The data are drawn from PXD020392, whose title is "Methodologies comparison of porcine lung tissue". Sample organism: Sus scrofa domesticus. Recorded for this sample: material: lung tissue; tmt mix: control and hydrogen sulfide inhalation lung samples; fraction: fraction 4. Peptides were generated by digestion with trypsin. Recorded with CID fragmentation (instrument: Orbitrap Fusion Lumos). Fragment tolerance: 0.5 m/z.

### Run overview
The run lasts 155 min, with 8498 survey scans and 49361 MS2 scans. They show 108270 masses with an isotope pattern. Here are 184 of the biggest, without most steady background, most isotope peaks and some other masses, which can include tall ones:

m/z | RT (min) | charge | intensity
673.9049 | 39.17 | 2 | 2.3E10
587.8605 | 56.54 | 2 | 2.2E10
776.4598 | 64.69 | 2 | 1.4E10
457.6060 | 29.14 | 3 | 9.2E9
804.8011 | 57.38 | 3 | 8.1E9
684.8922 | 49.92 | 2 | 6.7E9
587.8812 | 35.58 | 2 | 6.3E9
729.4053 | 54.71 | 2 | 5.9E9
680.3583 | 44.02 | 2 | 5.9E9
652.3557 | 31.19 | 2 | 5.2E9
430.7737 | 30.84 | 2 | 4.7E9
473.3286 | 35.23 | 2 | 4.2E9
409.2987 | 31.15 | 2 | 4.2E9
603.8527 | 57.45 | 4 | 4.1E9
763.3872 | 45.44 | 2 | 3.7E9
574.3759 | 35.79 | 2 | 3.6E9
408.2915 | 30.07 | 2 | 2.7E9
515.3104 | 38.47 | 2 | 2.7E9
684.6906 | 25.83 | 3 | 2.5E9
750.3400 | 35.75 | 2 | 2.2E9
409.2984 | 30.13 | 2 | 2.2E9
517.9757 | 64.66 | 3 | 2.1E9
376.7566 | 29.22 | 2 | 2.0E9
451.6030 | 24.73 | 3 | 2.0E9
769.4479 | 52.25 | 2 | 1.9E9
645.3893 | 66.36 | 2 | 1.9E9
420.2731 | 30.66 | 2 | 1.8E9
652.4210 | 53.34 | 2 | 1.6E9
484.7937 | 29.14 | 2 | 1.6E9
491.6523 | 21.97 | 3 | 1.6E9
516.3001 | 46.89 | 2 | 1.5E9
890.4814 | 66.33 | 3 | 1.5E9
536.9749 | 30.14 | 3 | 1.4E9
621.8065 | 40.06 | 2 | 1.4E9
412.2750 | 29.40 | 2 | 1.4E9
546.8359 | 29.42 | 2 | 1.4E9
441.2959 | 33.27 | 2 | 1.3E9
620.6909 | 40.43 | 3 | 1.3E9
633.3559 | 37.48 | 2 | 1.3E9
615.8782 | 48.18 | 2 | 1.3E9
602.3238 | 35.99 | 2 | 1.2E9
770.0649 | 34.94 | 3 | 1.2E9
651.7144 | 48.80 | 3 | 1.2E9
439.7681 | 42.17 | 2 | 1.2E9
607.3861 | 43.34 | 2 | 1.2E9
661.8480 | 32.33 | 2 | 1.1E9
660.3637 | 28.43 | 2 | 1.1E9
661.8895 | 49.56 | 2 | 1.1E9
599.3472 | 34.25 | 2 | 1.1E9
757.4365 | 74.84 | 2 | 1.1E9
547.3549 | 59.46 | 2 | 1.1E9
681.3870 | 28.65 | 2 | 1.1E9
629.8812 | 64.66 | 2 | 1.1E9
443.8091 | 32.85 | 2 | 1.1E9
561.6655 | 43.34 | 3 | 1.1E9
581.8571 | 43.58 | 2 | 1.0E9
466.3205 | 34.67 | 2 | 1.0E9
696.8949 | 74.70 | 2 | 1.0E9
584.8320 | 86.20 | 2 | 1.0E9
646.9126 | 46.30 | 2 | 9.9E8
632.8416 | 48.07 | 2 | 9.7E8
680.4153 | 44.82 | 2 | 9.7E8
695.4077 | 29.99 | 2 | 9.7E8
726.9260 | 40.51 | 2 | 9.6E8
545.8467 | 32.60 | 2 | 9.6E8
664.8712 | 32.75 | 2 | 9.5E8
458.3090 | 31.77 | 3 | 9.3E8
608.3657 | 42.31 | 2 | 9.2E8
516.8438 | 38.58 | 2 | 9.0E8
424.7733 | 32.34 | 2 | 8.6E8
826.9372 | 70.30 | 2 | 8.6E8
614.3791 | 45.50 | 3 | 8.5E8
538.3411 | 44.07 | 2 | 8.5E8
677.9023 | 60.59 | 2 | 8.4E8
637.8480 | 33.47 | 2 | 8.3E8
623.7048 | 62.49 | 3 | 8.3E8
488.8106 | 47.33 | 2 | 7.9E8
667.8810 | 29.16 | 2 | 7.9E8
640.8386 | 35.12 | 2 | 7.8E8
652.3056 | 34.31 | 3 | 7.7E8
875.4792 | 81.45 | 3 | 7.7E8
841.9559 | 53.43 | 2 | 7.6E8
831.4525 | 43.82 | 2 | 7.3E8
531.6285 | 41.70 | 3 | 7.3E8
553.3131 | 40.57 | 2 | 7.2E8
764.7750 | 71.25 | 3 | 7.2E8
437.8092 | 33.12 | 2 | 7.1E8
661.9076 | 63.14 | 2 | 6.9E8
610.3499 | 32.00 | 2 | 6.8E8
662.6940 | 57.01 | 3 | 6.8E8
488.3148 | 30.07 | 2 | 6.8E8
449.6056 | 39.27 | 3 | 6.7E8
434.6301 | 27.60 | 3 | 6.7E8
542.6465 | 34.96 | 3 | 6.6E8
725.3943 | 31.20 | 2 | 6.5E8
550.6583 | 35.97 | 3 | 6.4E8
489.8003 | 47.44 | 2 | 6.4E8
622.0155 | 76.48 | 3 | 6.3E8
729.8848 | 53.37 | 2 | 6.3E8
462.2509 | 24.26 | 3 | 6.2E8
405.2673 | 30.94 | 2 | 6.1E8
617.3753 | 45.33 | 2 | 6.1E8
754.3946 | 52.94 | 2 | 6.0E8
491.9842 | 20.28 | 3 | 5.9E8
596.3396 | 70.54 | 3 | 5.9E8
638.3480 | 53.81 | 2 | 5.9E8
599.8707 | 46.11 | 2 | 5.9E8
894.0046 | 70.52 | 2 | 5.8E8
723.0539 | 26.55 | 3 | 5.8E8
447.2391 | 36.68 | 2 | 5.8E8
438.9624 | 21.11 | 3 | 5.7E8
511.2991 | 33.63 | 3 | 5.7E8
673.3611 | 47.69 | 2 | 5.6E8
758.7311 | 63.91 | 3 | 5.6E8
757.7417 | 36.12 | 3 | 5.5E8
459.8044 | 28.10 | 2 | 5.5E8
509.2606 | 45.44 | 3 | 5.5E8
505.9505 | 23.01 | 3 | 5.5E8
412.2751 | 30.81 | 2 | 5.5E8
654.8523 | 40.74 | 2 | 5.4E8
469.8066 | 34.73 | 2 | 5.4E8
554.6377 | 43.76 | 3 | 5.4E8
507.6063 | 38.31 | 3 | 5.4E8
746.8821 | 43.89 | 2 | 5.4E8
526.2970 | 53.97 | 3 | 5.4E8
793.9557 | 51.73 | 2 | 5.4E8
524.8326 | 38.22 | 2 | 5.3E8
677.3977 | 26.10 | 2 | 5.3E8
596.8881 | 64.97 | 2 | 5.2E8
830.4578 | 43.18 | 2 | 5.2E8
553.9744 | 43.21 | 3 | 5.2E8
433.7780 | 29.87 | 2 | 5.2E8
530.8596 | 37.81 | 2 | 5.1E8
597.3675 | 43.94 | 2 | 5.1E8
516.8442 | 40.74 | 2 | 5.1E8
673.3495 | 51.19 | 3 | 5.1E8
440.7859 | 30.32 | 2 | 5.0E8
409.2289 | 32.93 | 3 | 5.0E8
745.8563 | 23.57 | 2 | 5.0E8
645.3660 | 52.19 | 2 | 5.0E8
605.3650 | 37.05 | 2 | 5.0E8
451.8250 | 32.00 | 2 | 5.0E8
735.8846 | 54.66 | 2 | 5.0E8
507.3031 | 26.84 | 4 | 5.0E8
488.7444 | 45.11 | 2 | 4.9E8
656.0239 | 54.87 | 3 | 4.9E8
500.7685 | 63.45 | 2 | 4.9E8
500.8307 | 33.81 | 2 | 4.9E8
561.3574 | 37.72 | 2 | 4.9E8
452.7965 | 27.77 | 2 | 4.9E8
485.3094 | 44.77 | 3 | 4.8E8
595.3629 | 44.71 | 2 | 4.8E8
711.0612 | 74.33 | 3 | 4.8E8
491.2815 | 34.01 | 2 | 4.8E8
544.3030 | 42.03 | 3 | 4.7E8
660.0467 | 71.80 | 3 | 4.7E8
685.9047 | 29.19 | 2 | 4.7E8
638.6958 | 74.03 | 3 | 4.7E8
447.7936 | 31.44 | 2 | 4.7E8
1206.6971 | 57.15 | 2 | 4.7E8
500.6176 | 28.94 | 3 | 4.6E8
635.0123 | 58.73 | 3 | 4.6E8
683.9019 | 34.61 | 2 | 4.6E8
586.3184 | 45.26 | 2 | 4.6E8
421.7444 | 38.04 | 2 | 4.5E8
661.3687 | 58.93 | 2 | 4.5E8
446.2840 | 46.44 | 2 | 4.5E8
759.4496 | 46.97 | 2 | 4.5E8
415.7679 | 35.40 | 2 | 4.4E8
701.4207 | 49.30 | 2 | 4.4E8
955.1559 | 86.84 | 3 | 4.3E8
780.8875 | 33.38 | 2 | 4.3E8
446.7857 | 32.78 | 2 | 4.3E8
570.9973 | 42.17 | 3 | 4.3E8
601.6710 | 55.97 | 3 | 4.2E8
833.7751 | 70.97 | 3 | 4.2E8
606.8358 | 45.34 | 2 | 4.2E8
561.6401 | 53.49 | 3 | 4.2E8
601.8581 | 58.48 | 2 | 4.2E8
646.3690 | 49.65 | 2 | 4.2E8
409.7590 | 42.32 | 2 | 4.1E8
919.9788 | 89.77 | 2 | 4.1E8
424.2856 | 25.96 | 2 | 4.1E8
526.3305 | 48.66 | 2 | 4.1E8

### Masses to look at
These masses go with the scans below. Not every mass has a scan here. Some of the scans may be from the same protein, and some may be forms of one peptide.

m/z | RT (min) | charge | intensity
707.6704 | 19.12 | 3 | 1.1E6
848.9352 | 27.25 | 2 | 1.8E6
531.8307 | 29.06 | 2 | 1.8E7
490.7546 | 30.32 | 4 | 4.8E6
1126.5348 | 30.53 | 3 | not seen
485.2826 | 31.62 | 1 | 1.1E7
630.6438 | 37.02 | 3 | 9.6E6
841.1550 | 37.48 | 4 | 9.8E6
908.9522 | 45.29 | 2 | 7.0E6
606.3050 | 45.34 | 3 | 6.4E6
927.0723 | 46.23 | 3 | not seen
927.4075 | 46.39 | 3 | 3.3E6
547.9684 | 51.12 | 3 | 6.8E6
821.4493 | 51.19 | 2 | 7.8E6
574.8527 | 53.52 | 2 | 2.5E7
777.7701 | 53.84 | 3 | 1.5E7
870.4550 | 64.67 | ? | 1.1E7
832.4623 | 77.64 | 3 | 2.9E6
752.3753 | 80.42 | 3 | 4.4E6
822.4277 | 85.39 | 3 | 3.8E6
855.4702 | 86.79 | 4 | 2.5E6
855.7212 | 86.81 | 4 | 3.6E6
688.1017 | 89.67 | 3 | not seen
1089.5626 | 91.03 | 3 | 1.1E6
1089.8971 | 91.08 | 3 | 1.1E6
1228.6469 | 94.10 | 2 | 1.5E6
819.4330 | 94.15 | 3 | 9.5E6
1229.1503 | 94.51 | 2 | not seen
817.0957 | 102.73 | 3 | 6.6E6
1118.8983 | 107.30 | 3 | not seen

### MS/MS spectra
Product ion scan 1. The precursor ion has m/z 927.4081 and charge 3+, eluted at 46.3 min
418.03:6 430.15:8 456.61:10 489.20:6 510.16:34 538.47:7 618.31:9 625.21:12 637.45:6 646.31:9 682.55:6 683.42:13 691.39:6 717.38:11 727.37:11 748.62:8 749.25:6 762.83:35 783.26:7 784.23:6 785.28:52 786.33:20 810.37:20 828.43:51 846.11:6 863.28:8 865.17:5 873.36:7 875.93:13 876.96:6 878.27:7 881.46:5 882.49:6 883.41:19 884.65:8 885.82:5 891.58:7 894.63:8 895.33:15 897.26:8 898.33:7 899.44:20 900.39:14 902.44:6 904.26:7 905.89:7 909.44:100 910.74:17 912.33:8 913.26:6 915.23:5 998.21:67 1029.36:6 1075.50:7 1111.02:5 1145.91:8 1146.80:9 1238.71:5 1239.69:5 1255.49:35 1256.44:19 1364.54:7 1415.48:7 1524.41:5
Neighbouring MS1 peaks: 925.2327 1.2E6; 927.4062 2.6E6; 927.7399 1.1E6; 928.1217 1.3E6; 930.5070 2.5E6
Suggested sequence: (tmt)-GPVYHEYC(cam)EC(cam)PEEDPQAWQR selected as M+1
Conf.: confident
Alternatives: none found
Protein: KDEL motif-containing protein 2 (POGLUT3, F1SV18)
Peak labels:
998.21 → b(14) 2+
785.28 → y(6)
1255.49 → y(10)
762.83 → b(10) 2+
786.33 → y(6) 13C
883.41 → y(7)-NH3
1256.44 → y(10) 13C
875.93 → b(12) 2+
456.61 → b(6) 2+
618.31 → b(8) 2+ or a(4)
646.31 → b(4)
1145.91 → b(17) 2+
912.33 → b(6)
1364.54 → b(9)
783.26 → b(5)
1075.50 → b(7)
1415.48 → y(11)
1029.36 → y(8)
882.49 → y(7)-H2O
489.20 → y(3)
913.26 → b(6) 13C
1524.41 → b(10)

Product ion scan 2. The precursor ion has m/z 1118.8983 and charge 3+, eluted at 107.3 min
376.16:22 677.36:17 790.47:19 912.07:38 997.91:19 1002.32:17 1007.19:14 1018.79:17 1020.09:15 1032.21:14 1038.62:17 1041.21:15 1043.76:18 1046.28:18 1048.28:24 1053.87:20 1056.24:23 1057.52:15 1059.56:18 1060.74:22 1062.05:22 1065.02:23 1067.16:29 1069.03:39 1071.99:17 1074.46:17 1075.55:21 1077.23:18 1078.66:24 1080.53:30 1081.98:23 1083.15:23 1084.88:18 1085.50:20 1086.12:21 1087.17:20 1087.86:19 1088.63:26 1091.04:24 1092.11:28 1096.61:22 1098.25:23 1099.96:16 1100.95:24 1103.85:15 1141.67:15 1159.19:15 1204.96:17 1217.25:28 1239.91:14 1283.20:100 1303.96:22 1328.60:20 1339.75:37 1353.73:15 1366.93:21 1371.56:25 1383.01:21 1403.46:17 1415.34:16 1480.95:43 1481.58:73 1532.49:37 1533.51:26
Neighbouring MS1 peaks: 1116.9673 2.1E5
Suggested sequence: (tmt)-LLEDFLQEGEEPDEDDAYQVLSTLK(tmt)
Conf.: probable
Alternatives: none found
Protein: Cohesin subunit SA (A0A4X1W6T1)
Peak labels:
1283.20 → b(20) 2+
1481.58 → y(11)
1480.95 → b(24)-H2O 2+
1069.03 → y(17) 2+
912.07 → y(14) 2+
1532.49 → b(11)
1339.75 → b(21) 2+
1533.51 → b(11) 13C
376.16 → y(1)
1383.01 → b(22) 2+
1087.86 → b(17) 2+
790.47 → y(5)
677.36 → y(4)
1403.46 → b(10)
1041.21 → y(16) 2+

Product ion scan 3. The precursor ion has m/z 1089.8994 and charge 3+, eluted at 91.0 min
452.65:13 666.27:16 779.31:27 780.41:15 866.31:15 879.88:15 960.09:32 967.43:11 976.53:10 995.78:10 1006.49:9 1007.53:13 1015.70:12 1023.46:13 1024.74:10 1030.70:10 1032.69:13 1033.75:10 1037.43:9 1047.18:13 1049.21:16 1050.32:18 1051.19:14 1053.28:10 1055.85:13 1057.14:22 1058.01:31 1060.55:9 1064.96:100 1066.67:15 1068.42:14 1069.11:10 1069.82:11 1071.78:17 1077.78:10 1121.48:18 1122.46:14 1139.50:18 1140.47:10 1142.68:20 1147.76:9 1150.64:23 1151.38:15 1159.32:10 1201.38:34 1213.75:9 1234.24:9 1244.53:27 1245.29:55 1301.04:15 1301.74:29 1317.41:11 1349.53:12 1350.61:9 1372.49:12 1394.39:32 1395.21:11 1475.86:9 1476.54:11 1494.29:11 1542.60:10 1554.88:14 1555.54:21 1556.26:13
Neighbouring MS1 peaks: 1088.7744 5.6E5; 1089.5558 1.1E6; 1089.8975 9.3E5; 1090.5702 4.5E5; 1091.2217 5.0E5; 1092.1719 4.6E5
Suggested sequence: (tmt)-SYWLSTTAPLPMMPVAEEEIRPYISR selected as M+1
Conf.: confident
Alternatives: none found
Protein: Collagen type IV alpha 2 chain (COL4A2, A0A8D0V5T4)
Peak labels:
1064.96 → y(18) 2+
1201.38 → y(21) 2+
1394.39 → y(24) 2+
779.31 → b(4)
1244.53 → y(22) 2+
1150.64 → y(20) 2+
1139.50 → b(8)
1121.48 → b(8)-H2O
666.27 → b(3)
780.41 → b(4) 13C
866.31 → b(5)
1301.04 → y(23) 2+
1122.46 → b(8)-H2O 13C
1068.42 → b(7)
452.65 → y(7) 2+
1349.53 → b(10)
1494.29 → b(24)-H2O 2+
967.43 → b(6)
1140.47 → b(8) 13C
1053.28 → b(17) 2+
1350.61 → b(10) 13C
1475.86 → y(25) 2+

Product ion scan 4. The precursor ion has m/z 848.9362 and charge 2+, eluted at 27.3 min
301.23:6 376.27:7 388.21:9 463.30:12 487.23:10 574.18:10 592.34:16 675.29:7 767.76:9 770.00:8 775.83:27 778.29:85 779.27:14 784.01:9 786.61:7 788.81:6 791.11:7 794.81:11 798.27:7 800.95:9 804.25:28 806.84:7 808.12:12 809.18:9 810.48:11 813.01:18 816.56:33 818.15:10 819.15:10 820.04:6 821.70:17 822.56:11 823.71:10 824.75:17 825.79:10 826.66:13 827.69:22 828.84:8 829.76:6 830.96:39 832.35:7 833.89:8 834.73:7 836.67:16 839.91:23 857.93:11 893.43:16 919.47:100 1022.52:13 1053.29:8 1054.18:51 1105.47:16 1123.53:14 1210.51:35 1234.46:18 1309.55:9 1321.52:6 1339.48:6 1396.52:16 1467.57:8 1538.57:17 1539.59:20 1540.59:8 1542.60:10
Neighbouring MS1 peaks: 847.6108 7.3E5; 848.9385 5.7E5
Suggested sequence: (tmt)-ASVSTEDGEESK(tmt)
Conf.: confident
Alternatives: none found
Protein: Interleukin-1 receptor-associated kinase 3 (A0A8D0V7C3)
Peak labels:
919.47 → b(7)
778.29 → y(5)
1210.51 → y(9)
804.25 → b(6)
839.91 → parent-H2O 2+
1234.46 → b(10)
1396.52 → y(11)
893.43 → y(6)
1105.47 → b(9)
592.34 → y(3)
779.27 → y(5) 13C
1123.53 → y(8)
1022.52 → y(7)
463.30 → y(2)
574.18 → b(4)
487.23 → b(3)
388.21 → b(2)
1309.55 → y(10)
786.61 → b(6)-H2O
675.29 → b(5)
376.27 → y(1)
1321.52 → b(11)
301.23 → b(1)

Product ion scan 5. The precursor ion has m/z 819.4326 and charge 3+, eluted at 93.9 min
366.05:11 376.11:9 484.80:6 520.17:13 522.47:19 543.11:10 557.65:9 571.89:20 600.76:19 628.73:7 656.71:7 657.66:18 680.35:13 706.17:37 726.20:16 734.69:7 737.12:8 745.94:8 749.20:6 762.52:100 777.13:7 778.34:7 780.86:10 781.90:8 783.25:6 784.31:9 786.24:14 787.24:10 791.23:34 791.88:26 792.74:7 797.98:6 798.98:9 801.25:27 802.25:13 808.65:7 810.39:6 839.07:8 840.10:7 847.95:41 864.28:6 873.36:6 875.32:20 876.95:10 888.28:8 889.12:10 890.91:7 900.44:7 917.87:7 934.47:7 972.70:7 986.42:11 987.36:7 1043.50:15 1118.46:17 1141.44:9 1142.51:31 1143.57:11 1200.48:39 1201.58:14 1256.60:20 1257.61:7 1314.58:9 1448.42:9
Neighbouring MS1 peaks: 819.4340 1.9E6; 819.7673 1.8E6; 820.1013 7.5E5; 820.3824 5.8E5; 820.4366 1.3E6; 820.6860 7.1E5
Suggested sequence: (tmt)-NDVLDSLGVNPDLLPEDFVR
Conf.: probable
Alternatives: none found
Protein: SUMO-activating enzyme subunit 1 (SAE1, A0A5G2QL83)
Peak labels:
762.52 → y(6)
847.95 → b(14) 2+
1200.48 → y(10)
791.23 → b(13) 2+
1142.51 → b(9)
1256.60 → b(10)
571.89 → b(9) 2+
875.32 → y(7)
600.76 → y(10) 2+
657.66 → y(11) 2+
1043.50 → b(8)
1201.58 → y(10) 13C
786.24 → b(5)
1143.57 → b(9) 13C
986.42 → b(7)
1314.58 → y(11)
1141.44 → b(19) 2+
839.07 → b(14)-H2O 2+
628.73 → b(10) 2+
734.69 → b(12) 2+
987.36 → b(7) 13C
1257.61 → b(10) 13C
873.36 → b(6)

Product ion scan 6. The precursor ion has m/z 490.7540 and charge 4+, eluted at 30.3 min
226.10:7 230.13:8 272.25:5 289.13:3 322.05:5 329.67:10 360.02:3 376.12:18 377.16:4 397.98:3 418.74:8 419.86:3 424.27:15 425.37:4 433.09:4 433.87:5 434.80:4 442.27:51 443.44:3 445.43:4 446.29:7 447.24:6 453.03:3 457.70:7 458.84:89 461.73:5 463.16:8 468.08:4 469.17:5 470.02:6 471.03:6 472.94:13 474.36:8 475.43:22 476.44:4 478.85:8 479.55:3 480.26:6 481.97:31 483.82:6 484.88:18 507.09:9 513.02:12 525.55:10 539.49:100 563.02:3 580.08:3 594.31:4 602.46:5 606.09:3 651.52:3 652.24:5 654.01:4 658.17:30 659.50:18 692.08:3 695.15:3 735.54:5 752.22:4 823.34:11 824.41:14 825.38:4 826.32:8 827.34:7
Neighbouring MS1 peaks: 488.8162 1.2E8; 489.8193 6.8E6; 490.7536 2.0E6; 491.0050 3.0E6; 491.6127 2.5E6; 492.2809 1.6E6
Suggested sequence: (tmt)-GHPPAFLQPQN(deam)GSSHR
Conf.: probable
Alternatives: none found
Protein: hyaluronoglucosaminidase (A0A480PNQ4)
Peak labels:
539.49 → b(8) 2+
442.27 → y(8) 2+
658.17 → y(6)
475.43 → b(7) 2+
424.27 → b(2)
513.02 → y(14) 3+
329.67 → y(6) 2+
425.37 → b(2) 13C

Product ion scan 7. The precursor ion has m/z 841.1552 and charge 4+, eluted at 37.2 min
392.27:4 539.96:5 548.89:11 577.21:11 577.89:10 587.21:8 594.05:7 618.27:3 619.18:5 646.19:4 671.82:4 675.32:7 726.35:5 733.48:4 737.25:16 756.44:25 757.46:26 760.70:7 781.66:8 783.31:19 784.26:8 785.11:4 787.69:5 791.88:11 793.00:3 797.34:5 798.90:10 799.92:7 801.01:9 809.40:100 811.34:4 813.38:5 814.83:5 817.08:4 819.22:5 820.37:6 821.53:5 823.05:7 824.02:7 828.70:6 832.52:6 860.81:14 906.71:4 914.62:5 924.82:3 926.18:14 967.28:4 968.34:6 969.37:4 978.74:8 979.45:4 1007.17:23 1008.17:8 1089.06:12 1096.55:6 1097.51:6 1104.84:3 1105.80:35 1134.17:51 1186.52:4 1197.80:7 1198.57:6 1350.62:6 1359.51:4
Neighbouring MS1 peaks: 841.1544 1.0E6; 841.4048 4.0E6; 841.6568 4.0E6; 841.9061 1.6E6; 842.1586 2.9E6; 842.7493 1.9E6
Suggested sequence: (tmt)-GDQGPVGQQGPVGQEGEP(ox)GRP(ox)GSP(ox)GLP(ox)GMP(ox)GR
Conf.: unlikely
Alternatives: (tmt)-GDQGPVGQQGPVGQEGEP(ox)GRP(ox)GSP(ox)GLP(ox)GM(ox)PGR [unlikely]
Protein: Collagen type IV alpha 2 chain (COL4A2, A0A8D0V5T4), if the peptide is right
Peak labels, taking the likeliest candidate:
756.44 → y(23) 3+
1007.17 → y(20) 2+
783.31 → b(6)
737.25 → y(22) 3+
860.81 → b(16) 2+ or y(26) 3+
577.21 → b(10) 2+
548.89 → b(9) 2+
798.90 → y(24) 3+
587.21 → b(4)
784.26 → b(6) 13C
978.74 → y(19) 2+
1197.80 → y(24) 2+
1096.55 → b(9)
914.62 → y(18) 2+
646.19 → y(6)
1186.52 → y(12)

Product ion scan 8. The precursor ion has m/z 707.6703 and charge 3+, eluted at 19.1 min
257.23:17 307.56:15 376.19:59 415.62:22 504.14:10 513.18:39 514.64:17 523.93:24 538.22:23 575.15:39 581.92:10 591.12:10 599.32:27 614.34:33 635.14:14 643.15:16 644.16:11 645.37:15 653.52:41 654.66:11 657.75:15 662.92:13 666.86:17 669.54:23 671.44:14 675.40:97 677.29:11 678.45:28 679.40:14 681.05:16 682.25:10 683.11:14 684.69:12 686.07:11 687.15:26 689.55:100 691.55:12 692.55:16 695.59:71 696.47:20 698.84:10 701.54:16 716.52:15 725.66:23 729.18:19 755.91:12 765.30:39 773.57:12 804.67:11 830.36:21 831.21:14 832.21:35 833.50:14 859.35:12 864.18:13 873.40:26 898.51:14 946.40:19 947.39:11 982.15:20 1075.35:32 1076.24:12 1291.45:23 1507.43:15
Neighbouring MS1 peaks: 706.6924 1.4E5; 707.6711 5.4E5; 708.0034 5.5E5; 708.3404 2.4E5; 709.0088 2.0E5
Suggested sequence: (tmt)-TEDQENESETDTHK(tmt)
Conf.: confident
Alternatives: none found
Protein: Brain enriched myelin associated protein 1 (BCAS1, A0A8D1PAP9)
Peak labels:
376.19 → y(1)
513.18 → y(2)
575.15 → b(3)
832.21 → b(5)
614.34 → y(3)
1075.35 → b(7)
873.40 → b(13) 2+
523.93 → y(7) 2+
1291.45 → b(9)
538.22 → b(7) 2+
415.62 → y(5) 2+
830.36 → y(5)
729.18 → y(4)
946.40 → b(6)
257.23 → y(2) 2+
514.64 → y(7)-H2O 2+
307.56 → y(3) 2+
1507.43 → b(11)
645.37 → y(9) 2+
1076.24 → b(7) 13C
804.67 → b(12) 2+
947.39 → b(6) 13C
581.92 → b(8) 2+

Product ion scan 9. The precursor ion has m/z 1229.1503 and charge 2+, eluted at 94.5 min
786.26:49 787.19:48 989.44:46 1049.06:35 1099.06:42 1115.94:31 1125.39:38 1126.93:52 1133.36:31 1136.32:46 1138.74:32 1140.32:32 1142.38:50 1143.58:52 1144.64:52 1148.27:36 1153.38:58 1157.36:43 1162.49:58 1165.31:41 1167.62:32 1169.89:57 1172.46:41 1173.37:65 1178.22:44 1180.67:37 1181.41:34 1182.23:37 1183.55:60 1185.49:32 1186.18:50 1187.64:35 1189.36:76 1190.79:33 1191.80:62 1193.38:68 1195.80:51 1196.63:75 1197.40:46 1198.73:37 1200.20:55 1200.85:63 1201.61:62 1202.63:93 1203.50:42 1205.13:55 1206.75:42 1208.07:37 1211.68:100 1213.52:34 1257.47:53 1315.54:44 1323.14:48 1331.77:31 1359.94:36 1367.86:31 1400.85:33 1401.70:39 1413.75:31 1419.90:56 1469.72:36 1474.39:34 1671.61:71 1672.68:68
Suggested sequence: (tmt)-NDVLDSLGVNPDLLPEDFVR selected as M+1
Conf.: unlikely
Alternatives: (tmt)-NDVLDSLGVN(deam)PDLLPEDFVR [unlikely]; (tmt)-EGRLTSGVLEMELPQASAPSR [unlikely]
Protein: SUMO-activating enzyme subunit 1 (SAE1, A0A5G2QL83), if the peptide is right
Peak labels, taking the likeliest candidate:
1200.20 → y(10)
1142.38 → b(9)
786.26 → b(5)
1413.75 → y(12)

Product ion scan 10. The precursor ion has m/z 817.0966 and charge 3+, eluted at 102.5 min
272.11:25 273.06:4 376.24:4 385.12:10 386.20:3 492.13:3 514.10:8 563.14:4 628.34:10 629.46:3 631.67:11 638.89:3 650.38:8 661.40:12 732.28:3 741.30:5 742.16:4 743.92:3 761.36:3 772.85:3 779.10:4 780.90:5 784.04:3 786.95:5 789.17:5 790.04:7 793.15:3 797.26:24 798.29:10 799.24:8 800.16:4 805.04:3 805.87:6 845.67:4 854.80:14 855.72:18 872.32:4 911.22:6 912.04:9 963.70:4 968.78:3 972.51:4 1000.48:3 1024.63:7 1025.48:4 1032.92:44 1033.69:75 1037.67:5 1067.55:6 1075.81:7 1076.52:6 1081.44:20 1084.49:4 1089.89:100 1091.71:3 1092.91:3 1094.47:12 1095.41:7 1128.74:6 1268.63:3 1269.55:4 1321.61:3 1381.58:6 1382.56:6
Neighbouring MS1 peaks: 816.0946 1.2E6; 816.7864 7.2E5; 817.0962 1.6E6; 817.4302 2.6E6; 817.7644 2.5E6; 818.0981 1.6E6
Suggested sequence: (tmt)-DFASFPSINLQQMLNEIPR
Conf.: confident
Alternatives: none found
Protein: KDEL motif-containing protein 2 (POGLUT3, F1SV18)
Peak labels:
1089.89 → b(17) 2+
1032.92 → b(16) 2+
272.11 → y(2)
797.26 → b(5)
854.80 → b(13) 2+
1094.47 → b(8)
661.40 → b(10) 2+
628.34 → y(5)
798.29 → b(5) 13C
385.12 → y(3)
514.10 → y(4)
650.38 → b(4)
1095.41 → b(8) 13C
1076.52 → b(8)-H2O
741.30 → y(6)
872.32 → y(7)
563.14 → b(3)
1321.61 → b(10)
629.46 → y(5) 13C
492.13 → b(2)
386.20 → y(3) 13C
1000.48 → y(8)

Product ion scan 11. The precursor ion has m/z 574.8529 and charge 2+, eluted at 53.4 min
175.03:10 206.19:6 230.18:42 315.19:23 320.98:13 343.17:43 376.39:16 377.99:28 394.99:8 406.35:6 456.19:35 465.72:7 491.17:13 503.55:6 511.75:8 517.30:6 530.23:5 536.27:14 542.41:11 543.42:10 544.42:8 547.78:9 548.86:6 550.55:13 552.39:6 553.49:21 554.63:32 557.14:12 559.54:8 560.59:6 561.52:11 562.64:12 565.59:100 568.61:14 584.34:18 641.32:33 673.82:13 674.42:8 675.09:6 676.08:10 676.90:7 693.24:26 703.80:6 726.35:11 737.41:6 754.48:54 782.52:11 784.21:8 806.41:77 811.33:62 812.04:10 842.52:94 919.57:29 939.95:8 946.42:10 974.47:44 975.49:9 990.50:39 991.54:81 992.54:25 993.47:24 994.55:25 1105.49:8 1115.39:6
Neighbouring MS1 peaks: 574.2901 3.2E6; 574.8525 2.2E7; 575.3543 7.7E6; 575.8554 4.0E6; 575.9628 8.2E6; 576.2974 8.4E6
Suggested sequence: (tmt)-LIQGLGYR
Conf.: confident
Alternatives: none found
Protein: hyaluronoglucosaminidase (A0A480PNQ4)
Peak labels:
565.59 → parent-H2O 2+
806.41 → y(7)
811.33 → b(6)
754.48 → b(5)
974.47 → b(7)
343.17 → b(1)
456.19 → b(2)
641.32 → b(4)
377.99 → y(3)-NH3
693.24 → y(6)
315.19 → a(1)
584.34 → b(3)
320.98 → y(2)-NH3
491.17 → y(4)-NH3
175.03 → y(1)
975.49 → b(7) 13C
394.99 → y(3)
737.41 → b(5)-NH3

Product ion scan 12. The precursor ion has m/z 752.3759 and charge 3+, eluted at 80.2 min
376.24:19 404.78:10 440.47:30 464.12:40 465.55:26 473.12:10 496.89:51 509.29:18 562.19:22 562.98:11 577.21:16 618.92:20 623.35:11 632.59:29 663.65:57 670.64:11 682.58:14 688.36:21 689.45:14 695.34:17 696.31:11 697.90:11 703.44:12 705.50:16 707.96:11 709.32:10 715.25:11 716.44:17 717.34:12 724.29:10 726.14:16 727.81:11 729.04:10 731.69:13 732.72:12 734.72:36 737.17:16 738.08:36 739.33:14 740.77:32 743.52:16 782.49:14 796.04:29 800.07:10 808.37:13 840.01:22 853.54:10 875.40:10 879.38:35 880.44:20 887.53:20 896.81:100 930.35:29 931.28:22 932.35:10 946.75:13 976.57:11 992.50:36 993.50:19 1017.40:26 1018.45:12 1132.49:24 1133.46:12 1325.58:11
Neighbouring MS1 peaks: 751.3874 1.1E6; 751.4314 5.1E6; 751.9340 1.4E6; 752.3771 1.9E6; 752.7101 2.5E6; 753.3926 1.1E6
Suggested sequence: (tmt)-FFGNLAIMDSPQQIC(cam)ER
Conf.: confident
Alternatives: none found
Protein: 26S proteasome non-ATPase regulatory subunit 5 (PSMD5, A0A0B8S025)
Peak labels:
896.81 → b(14) 2+
663.65 → b(10) 2+
496.89 → b(7) 2+
464.12 → y(3)
992.50 → b(7)
879.38 → b(6)
930.35 → y(7)
1017.40 → y(8)
1132.49 → y(9)
840.01 → b(13) 2+
931.28 → y(7) 13C
562.19 → b(8) 2+
880.44 → b(6) 13C
887.53 → b(14)-H2O 2+
993.50 → b(7) 13C
509.29 → y(8) 2+
695.34 → b(4)
577.21 → y(4)
808.37 → b(5)
1133.46 → y(9) 13C
1018.45 → y(8) 13C
976.57 → b(15) 2+
1325.58 → b(10)
724.29 → y(12) 2+

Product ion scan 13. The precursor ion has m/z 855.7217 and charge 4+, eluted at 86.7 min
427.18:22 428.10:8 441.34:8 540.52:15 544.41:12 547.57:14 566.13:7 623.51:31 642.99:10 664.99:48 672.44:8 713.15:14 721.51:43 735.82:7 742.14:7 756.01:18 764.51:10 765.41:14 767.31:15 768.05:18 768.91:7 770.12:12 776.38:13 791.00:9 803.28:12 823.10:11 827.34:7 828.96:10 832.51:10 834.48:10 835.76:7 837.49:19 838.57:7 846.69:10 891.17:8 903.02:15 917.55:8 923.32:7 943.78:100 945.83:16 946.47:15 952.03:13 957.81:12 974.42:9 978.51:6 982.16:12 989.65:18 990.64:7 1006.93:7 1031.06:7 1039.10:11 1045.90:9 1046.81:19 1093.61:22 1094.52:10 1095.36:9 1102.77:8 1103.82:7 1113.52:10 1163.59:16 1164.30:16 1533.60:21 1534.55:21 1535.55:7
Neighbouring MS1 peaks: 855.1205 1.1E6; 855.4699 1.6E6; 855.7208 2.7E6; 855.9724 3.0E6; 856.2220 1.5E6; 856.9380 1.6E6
Suggested sequence: (tmt)-EPTGESSGLQLLSK(tmt)PELTPLGIFYNNR selected as M+1
Conf.: probable
Alternatives: none found
Protein: hyaluronoglucosaminidase (A0A480PNQ4)
Peak labels:
943.78 → b(14) 2+
664.99 → b(11) 2+
721.51 → b(12) 2+
1093.61 → y(9) or y(17)-H2O 2+
1533.60 → y(13)
1534.55 → y(13) 13C
756.01 → b(13)-H2O 2+
989.65 → y(15) 2+
1163.59 → b(18) 2+
945.83 → y(14) 2+
767.31 → y(13) 2+
713.15 → y(5)
1113.52 → b(17) 2+
974.42 → b(8)
1045.90 → y(16) 2+
1102.77 → y(17) 2+
566.13 → y(4)
978.51 → y(8)-H2O

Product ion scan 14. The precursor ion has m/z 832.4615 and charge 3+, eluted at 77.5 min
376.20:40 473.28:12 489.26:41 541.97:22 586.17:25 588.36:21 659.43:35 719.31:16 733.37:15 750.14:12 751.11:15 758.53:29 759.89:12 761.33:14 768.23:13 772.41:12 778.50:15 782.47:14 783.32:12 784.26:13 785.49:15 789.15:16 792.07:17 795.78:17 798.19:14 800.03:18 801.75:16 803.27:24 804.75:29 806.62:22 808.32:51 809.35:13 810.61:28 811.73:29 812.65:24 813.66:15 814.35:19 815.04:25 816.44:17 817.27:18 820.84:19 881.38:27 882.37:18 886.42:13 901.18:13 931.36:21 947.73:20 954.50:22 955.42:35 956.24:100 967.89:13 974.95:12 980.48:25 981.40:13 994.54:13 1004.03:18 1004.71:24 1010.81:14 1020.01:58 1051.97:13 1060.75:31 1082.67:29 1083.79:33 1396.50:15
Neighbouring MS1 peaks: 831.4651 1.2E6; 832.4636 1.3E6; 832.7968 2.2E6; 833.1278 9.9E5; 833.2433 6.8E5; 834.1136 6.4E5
Suggested sequence: (ac)-ASEQQPVVVTC(cam)TAPVNIAVIK(tmt)
Conf.: confident
Alternatives: none found
Protein: Diphosphomevalonate decarboxylase (MVD, A0A4X1T9M8)
Peak labels:
1020.01 → y(17) 2+
808.32 → y(13) 2+
489.26 → y(2)
376.20 → y(1)
659.43 → y(4)
955.42 → y(16) 2+
1083.79 → y(18) 2+
1060.75 → b(20) 2+
758.53 → y(12) 2+
1082.67 → y(8)
881.38 → b(8)
586.17 → b(5)
980.48 → b(9)
954.50 → b(18) 2+
588.36 → y(3)
1004.03 → b(19) 2+
882.37 → b(8) 13C
782.47 → b(7)
981.40 → b(9) 13C
886.42 → y(6)
772.41 → y(5)

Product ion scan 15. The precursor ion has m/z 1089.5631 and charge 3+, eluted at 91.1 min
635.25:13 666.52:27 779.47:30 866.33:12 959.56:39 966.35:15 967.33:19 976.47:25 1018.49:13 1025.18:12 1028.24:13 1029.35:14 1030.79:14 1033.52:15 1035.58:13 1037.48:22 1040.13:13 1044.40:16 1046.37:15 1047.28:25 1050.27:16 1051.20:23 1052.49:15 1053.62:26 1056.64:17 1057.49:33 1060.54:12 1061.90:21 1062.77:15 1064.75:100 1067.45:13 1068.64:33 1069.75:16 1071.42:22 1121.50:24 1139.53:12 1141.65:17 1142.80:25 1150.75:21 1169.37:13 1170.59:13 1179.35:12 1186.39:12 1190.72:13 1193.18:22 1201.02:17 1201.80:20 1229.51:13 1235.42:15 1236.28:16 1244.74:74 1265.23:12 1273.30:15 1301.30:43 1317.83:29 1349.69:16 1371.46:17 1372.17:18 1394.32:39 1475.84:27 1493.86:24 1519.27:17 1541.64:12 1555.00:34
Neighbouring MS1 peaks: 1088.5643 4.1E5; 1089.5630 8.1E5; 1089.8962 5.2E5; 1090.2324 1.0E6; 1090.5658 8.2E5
Suggested sequence: (tmt)-SYWLSTTAPLPMMPVAEEEIRPYISR
Conf.: probable
Alternatives: none found
Protein: Collagen type IV alpha 2 chain (COL4A2, A0A8D0V5T4)
Peak labels:
1064.75 → y(18) 2+
1244.74 → y(22) 2+
1301.30 → y(23) 2+
1394.32 → y(24) 2+
959.56 → y(16) 2+
1068.64 → b(7)
779.47 → b(4)
1475.84 → y(25) 2+
666.52 → b(3)
1150.75 → y(20) 2+
1349.69 → b(10)
1069.75 → b(7) 13C
1033.52 → y(8)
635.25 → y(5)
1139.53 → b(8)
866.33 → b(5)

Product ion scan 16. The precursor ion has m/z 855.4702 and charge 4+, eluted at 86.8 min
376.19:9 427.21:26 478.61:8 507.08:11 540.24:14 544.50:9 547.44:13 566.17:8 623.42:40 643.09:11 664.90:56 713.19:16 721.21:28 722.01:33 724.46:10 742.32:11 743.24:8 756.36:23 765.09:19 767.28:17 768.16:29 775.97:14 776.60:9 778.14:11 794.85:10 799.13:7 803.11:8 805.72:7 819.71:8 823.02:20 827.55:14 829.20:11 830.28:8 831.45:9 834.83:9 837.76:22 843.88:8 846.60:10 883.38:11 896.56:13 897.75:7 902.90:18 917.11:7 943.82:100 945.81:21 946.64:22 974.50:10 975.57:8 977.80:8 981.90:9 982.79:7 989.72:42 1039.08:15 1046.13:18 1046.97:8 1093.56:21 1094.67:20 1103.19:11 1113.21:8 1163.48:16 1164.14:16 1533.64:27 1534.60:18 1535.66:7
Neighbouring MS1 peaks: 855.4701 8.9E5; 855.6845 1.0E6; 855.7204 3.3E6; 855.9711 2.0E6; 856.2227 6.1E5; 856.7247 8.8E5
Suggested sequence: (tmt)-EPTGESSGLQLLSK(tmt)PELTPLGIFYNNR
Conf.: confident
Alternatives: none found
Protein: hyaluronoglucosaminidase (A0A480PNQ4)
Peak labels:
943.82 → b(14) 2+
664.90 → b(11) 2+
989.72 → y(15) 2+
1533.64 → y(13)
945.81 → y(14) 2+
1093.56 → y(9)
765.09 → b(13) 2+
1534.60 → y(13) 13C
1046.13 → y(16) 2+
767.28 → y(13) 2+
1164.14 → b(18) 2+
713.19 → y(5)
547.44 → y(9) 2+
883.38 → y(7)
778.14 → y(18) 3+
974.50 → b(8)
834.83 → y(20) 3+
566.17 → y(4)
1113.21 → b(17) 2+
975.57 → b(8) 13C
917.11 → b(7)

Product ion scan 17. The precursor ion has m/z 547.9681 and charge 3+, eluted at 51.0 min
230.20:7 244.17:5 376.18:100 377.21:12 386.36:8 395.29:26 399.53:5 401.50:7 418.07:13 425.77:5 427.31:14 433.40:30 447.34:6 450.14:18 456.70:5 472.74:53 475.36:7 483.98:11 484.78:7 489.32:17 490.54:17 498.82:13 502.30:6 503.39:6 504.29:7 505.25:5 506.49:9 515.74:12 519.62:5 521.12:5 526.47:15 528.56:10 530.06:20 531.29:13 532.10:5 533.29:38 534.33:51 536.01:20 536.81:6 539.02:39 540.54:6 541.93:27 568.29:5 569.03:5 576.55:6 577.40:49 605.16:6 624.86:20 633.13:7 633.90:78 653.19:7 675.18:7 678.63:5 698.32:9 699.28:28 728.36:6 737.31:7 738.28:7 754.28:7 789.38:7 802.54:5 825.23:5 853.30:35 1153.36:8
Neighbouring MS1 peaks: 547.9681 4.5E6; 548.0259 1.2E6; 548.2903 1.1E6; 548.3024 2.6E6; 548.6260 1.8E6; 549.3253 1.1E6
Suggested sequence: (tmt)-MYETVNEGLK(tmt)
Conf.: confident
Alternatives: none found
Protein: KDEL motif-containing protein 2 (POGLUT3, F1SV18)
Peak labels:
376.18 → y(1)
633.90 → b(9) 2+
577.40 → b(8) 2+
853.30 → b(5)
541.93 → parent-H2O 3+
395.29 → y(5) 2+
624.86 → b(9)-H2O 2+
489.32 → y(2)
427.31 → b(5) 2+
418.07 → b(5)-H2O 2+
377.21 → y(1) 13C
483.98 → b(6) 2+
1153.36 → b(8)
789.38 → y(5)
653.19 → b(3)
475.36 → b(6)-H2O 2+
754.28 → b(4)
568.29 → b(8)-H2O 2+

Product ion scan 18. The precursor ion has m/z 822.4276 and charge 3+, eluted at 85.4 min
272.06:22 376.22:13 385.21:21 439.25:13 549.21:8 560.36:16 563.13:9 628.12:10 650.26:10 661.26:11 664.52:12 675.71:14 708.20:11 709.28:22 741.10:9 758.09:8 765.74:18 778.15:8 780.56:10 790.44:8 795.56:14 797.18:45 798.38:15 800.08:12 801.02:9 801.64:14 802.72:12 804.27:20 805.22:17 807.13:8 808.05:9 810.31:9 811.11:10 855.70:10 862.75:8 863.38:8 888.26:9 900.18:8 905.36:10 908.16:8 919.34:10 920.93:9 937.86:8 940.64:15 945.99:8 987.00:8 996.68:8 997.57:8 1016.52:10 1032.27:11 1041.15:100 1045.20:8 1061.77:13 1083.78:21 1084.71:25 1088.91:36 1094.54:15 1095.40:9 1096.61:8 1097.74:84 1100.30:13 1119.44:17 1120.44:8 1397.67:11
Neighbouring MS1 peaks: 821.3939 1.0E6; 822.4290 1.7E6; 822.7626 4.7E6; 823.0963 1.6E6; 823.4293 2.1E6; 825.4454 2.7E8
Relative to scan 10, the neutral mass is about 15.99 Da heavier. The peaks in common include scan 10's b(3), b(4), b(5), b(8), b(10) 2+, y(2), y(3) and y(5). Moved by the same mass, divided by the ion's charge: that scan's b(13) 2+ to 862.75, b(16) 2+ to 1041.15, b(17) 2+ to 1097.74, y(7) to 888.26, y(8) to 1016.52.
Suggested sequence: (tmt)-DFASFPSINLQQM(ox)LNEIPR
Conf.: probable
Alternatives: none found
Protein: KDEL motif-containing protein 2 (POGLUT3, F1SV18)
Peak labels:
1041.15 → b(16) 2+
1097.74 → b(17) 2+
797.18 → b(5)
1088.91 → b(17)-H2O 2+
272.06 → y(2)
385.21 → y(3)
1094.54 → b(8)
661.26 → b(10) 2+
780.56 → b(12)-H2O 2+
650.26 → b(4)
1016.52 → y(8)
919.34 → b(14) 2+
628.12 → y(5)
563.13 → b(3)
1095.40 → b(8) 13C
888.26 → y(7)
862.75 → b(13) 2+
778.15 → y(13)-NH3 2+

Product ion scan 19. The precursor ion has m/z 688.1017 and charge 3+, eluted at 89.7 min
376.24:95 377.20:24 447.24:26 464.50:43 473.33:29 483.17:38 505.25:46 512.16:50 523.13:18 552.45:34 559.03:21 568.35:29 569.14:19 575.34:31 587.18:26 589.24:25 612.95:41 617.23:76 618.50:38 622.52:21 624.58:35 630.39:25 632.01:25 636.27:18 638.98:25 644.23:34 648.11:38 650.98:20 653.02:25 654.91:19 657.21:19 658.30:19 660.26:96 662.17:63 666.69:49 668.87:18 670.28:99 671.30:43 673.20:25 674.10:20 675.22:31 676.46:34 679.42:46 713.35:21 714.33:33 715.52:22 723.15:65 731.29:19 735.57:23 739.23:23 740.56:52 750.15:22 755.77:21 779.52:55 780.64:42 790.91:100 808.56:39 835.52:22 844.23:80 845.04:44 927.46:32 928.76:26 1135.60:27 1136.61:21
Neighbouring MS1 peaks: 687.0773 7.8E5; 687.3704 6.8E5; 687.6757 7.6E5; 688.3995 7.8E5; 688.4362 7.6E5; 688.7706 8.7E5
Suggested sequence: (tmt)-VVPTLPEGLPVLLEK(tmt)
Conf.: probable
Alternatives: none found
Protein: Ubinuclein 2 (UBN2, A0A4X1V4Y2)
Peak labels:
376.24 → y(1)
844.23 → b(14) 2+
617.23 → b(10) 2+
723.15 → b(12) 2+
779.52 → b(13) 2+
666.69 → b(11) 2+
505.25 → y(2)
618.50 → y(3)
483.17 → b(7) 2+
927.46 → y(6)
568.35 → b(9) 2+
1135.60 → b(9)
377.20 → y(1) 13C
1136.61 → b(9) 13C
713.35 → y(4)-H2O
731.29 → y(4)

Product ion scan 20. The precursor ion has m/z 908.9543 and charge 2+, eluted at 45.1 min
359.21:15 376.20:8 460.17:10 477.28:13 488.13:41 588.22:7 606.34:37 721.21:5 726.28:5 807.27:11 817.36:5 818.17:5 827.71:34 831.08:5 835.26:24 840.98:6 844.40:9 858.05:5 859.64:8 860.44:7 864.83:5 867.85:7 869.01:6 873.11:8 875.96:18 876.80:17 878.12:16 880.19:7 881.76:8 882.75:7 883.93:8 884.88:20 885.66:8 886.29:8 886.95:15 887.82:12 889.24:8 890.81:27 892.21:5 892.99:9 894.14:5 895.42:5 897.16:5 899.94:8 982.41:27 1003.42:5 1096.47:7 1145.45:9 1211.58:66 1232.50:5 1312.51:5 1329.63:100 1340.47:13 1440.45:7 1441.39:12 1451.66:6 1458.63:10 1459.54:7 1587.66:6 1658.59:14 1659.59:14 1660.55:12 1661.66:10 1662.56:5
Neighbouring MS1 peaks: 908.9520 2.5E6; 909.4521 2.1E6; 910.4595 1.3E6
Suggested sequence: (tmt)-EEPSYFNDETK(tmt)
Conf.: confident
Alternatives: none found
Protein: Ig-like domain-containing protein (A0A4X1TF79)
Peak labels:
1329.63 → y(9)
1211.58 → b(8)
488.13 → b(2)
606.34 → y(3)
982.41 → y(6) or b(6)
835.26 → b(5) or y(5)
359.21 → b(1)
1340.47 → b(9)
477.28 → y(2)
1441.39 → b(10)
807.27 → a(5)
1458.63 → y(10)
460.17 → a(2)
1145.45 → y(7)
899.94 → parent-H2O 2+
376.20 → y(1)
588.22 → y(3)-H2O
1096.47 → b(7)
1459.54 → y(10) 13C
1232.50 → y(8)
721.21 → y(4)

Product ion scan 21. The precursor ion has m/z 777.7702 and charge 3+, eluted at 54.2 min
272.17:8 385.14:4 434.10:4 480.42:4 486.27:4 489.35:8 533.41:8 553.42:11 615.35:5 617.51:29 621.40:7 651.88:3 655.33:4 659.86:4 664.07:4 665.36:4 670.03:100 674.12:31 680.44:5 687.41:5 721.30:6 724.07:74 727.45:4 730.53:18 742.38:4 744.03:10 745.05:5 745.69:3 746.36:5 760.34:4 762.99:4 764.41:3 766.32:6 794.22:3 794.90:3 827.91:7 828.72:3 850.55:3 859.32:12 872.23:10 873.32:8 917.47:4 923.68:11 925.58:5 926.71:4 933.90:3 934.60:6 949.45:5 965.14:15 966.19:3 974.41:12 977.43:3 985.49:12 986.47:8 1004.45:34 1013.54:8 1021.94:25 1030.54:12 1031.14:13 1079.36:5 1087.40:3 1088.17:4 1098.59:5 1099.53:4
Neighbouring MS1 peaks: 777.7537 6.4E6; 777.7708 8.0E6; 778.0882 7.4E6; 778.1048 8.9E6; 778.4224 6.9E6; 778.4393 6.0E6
Suggested sequence: (tmt)-IHLQQQQQLLQEETLPR
Conf.: confident
Alternatives: none found
Protein: LIM domain-containing protein 1 (LIMD1, A0A4X1TBM5)
Peak labels:
674.12 → b(9) 2+
617.51 → b(8) 2+
1021.94 → b(15)-NH3 2+ or b(15)-H2O 2+
730.53 → b(10) 2+
965.14 → b(14)-H2O 2+
859.32 → b(12) 2+
1030.54 → b(15) 2+
974.41 → b(14) 2+
985.49 → y(8)
553.42 → b(7) 2+
923.68 → b(13) 2+
744.03 → y(6)
872.23 → y(7)
272.17 → y(2)
986.47 → y(8) 13C
721.30 → b(4)
615.35 → y(5)
1098.59 → y(9)
745.05 → y(6) 13C
486.27 → y(4)
1099.53 → y(9) 13C
385.14 → y(3)
977.43 → b(6)

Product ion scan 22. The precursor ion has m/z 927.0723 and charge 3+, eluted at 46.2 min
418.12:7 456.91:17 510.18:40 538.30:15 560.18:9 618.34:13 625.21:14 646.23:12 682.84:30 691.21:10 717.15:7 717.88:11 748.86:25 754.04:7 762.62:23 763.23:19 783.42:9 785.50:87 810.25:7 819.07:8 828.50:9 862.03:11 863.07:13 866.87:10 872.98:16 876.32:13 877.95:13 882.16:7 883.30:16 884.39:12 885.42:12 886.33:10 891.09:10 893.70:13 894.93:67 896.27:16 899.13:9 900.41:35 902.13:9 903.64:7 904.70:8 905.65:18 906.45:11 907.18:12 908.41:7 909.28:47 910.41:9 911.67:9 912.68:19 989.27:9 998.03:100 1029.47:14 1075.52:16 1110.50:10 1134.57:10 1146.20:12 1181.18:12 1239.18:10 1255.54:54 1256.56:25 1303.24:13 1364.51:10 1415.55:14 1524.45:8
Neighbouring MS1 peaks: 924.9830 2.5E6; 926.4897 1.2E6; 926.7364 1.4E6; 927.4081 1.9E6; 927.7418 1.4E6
Suggested sequence: (tmt)-GPVYHEYC(cam)EC(cam)PEEDPQAWQR
Conf.: confident
Alternatives: none found
Protein: KDEL motif-containing protein 2 (POGLUT3, F1SV18)
Peak labels:
998.03 → b(14) 2+
785.50 → y(6)
1255.54 → y(10)
900.41 → y(7)
682.84 → b(9) 2+
1256.56 → y(10) 13C
456.91 → b(6) 2+
1075.52 → b(7)
538.30 → b(7) 2+
1415.55 → y(11)
1029.47 → y(8)
876.32 → b(12) 2+
1303.24 → b(19) 2+
618.34 → b(8) 2+ or a(4)
1146.20 → b(17) 2+
646.23 → b(4)
1364.51 → b(9)
866.87 → b(12)-H2O 2+
1239.18 → b(18) 2+
1110.50 → b(16) 2+
783.42 → b(5)
560.18 → y(4)
1524.45 → b(10)
754.04 → b(10)-H2O 2+

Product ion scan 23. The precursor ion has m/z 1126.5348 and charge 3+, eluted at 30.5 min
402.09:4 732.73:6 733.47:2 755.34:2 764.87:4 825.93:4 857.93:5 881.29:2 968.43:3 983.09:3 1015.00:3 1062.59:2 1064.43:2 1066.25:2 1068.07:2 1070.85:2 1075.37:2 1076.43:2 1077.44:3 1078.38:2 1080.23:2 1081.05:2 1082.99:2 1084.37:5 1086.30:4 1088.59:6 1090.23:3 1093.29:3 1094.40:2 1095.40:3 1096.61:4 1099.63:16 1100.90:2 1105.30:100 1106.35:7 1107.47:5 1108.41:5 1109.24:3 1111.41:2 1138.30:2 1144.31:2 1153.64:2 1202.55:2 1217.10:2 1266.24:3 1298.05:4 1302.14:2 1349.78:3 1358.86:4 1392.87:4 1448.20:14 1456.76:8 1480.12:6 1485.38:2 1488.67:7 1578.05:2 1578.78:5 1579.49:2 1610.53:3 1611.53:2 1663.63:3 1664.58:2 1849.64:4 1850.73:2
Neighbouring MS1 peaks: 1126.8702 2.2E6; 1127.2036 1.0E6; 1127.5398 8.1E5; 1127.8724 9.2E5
Suggested sequence: (tmt)-GDQGPVGQQGPVGQEGEP(ox)GRP(ox)GSP(ox)GLP(ox)GM(ox)P(ox)GR
Conf.: unlikely
Alternatives: none found
Protein: Collagen type IV alpha 2 chain (COL4A2, A0A8D0V5T4), if the peptide is right
Peak labels:
1488.67 → y(30) 2+
1088.59 → b(20) 2+
857.93 → y(17) 2+
402.09 → b(2)
1298.05 → y(26) 2+
764.87 → y(15) 2+
1096.61 → b(9)
1015.00 → y(20) 2+
968.43 → b(8)
1663.63 → b(15)
1064.43 → y(21) 2+
1153.64 → b(10)
1664.58 → b(15) 13C
1202.55 → y(12)

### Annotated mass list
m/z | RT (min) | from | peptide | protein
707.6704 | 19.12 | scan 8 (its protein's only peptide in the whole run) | (tmt)-TEDQENESETDTHK(tmt) | BCAS1 (rests on one peptide)
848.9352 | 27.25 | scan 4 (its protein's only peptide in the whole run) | (tmt)-ASVSTEDGEESK(tmt) | Interleukin-1 receptor-associated kinase 3 (A0A8D0V7C3) (rests on one peptide)
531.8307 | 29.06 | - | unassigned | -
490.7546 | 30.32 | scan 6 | (tmt)-GHPPAFLQPQN(deam)GSSHR | hyaluronoglucosaminidase (A0A480PNQ4)
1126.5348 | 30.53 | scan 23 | (tmt)-GDQGPVGQQGPVGQEGEP(ox)GRP(ox)GSP(ox)GLP(ox)GM(ox)P(ox)GR (only a guess) | COL4A2, if the peptide is right
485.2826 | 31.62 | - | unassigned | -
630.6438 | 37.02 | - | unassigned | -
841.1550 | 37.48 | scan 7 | (tmt)-GDQGPVGQQGPVGQEGEP(ox)GRP(ox)GSP(ox)GLP(ox)GMP(ox)GR (only a guess) | COL4A2, if the peptide is right
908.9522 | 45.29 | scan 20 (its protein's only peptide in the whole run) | (tmt)-EEPSYFNDETK(tmt) | Ig-like domain-containing protein (A0A4X1TF79) (rests on one peptide)
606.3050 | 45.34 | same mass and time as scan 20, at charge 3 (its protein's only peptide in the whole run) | (tmt)-EEPSYFNDETK(tmt) | Ig-like domain-containing protein (A0A4X1TF79) (rests on one peptide)
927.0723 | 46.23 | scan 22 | (tmt)-GPVYHEYC(cam)EC(cam)PEEDPQAWQR | POGLUT3
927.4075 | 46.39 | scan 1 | (tmt)-GPVYHEYC(cam)EC(cam)PEEDPQAWQR selected as M+1 | POGLUT3
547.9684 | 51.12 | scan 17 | (tmt)-MYETVNEGLK(tmt) | POGLUT3
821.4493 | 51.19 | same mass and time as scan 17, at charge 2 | (tmt)-MYETVNEGLK(tmt) | POGLUT3
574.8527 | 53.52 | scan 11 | (tmt)-LIQGLGYR | hyaluronoglucosaminidase (A0A480PNQ4)
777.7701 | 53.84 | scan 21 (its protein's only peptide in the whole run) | (tmt)-IHLQQQQQLLQEETLPR | LIMD1 (rests on one peptide)
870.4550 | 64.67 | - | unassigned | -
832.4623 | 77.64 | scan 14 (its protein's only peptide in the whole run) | (ac)-ASEQQPVVVTC(cam)TAPVNIAVIK(tmt) | MVD (rests on one peptide)
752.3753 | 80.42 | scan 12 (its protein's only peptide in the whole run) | (tmt)-FFGNLAIMDSPQQIC(cam)ER | PSMD5 (rests on one peptide)
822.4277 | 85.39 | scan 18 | (tmt)-DFASFPSINLQQM(ox)LNEIPR | POGLUT3
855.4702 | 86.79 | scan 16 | (tmt)-EPTGESSGLQLLSK(tmt)PELTPLGIFYNNR | hyaluronoglucosaminidase (A0A480PNQ4)
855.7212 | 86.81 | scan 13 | (tmt)-EPTGESSGLQLLSK(tmt)PELTPLGIFYNNR selected as M+1 | hyaluronoglucosaminidase (A0A480PNQ4)
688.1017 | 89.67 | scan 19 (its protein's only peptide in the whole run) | (tmt)-VVPTLPEGLPVLLEK(tmt) | UBN2 (rests on one peptide)
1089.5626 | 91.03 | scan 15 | (tmt)-SYWLSTTAPLPMMPVAEEEIRPYISR | COL4A2
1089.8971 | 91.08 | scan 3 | (tmt)-SYWLSTTAPLPMMPVAEEEIRPYISR selected as M+1 | COL4A2
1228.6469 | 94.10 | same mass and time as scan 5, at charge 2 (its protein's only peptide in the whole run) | (tmt)-NDVLDSLGVNPDLLPEDFVR | SAE1 (rests on one peptide)
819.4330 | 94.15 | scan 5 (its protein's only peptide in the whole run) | (tmt)-NDVLDSLGVNPDLLPEDFVR | SAE1 (rests on one peptide)
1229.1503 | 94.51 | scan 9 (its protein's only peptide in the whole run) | (tmt)-NDVLDSLGVNPDLLPEDFVR selected as M+1 (only a guess) | SAE1, if the peptide is right (rests on one peptide)
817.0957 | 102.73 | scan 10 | (tmt)-DFASFPSINLQQMLNEIPR | POGLUT3
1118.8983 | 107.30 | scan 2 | (tmt)-LLEDFLQEGEEPDEDDAYQVLSTLK(tmt) | Cohesin subunit SA (A0A4X1W6T1)

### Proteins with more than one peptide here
- Scans 1, 10, 17, 18 and 22: 3 peptides of KDEL motif-containing protein 2 (POGLUT3, F1SV18). These scans cover residues 106-115, 134-153 and 167-185 of its 508 residues.
- Scans 6, 11, 13 and 16: 3 peptides of hyaluronoglucosaminidase (A0A480PNQ4). These scans cover residues 8-23, 338-345 and 694-720 of its 1357 residues.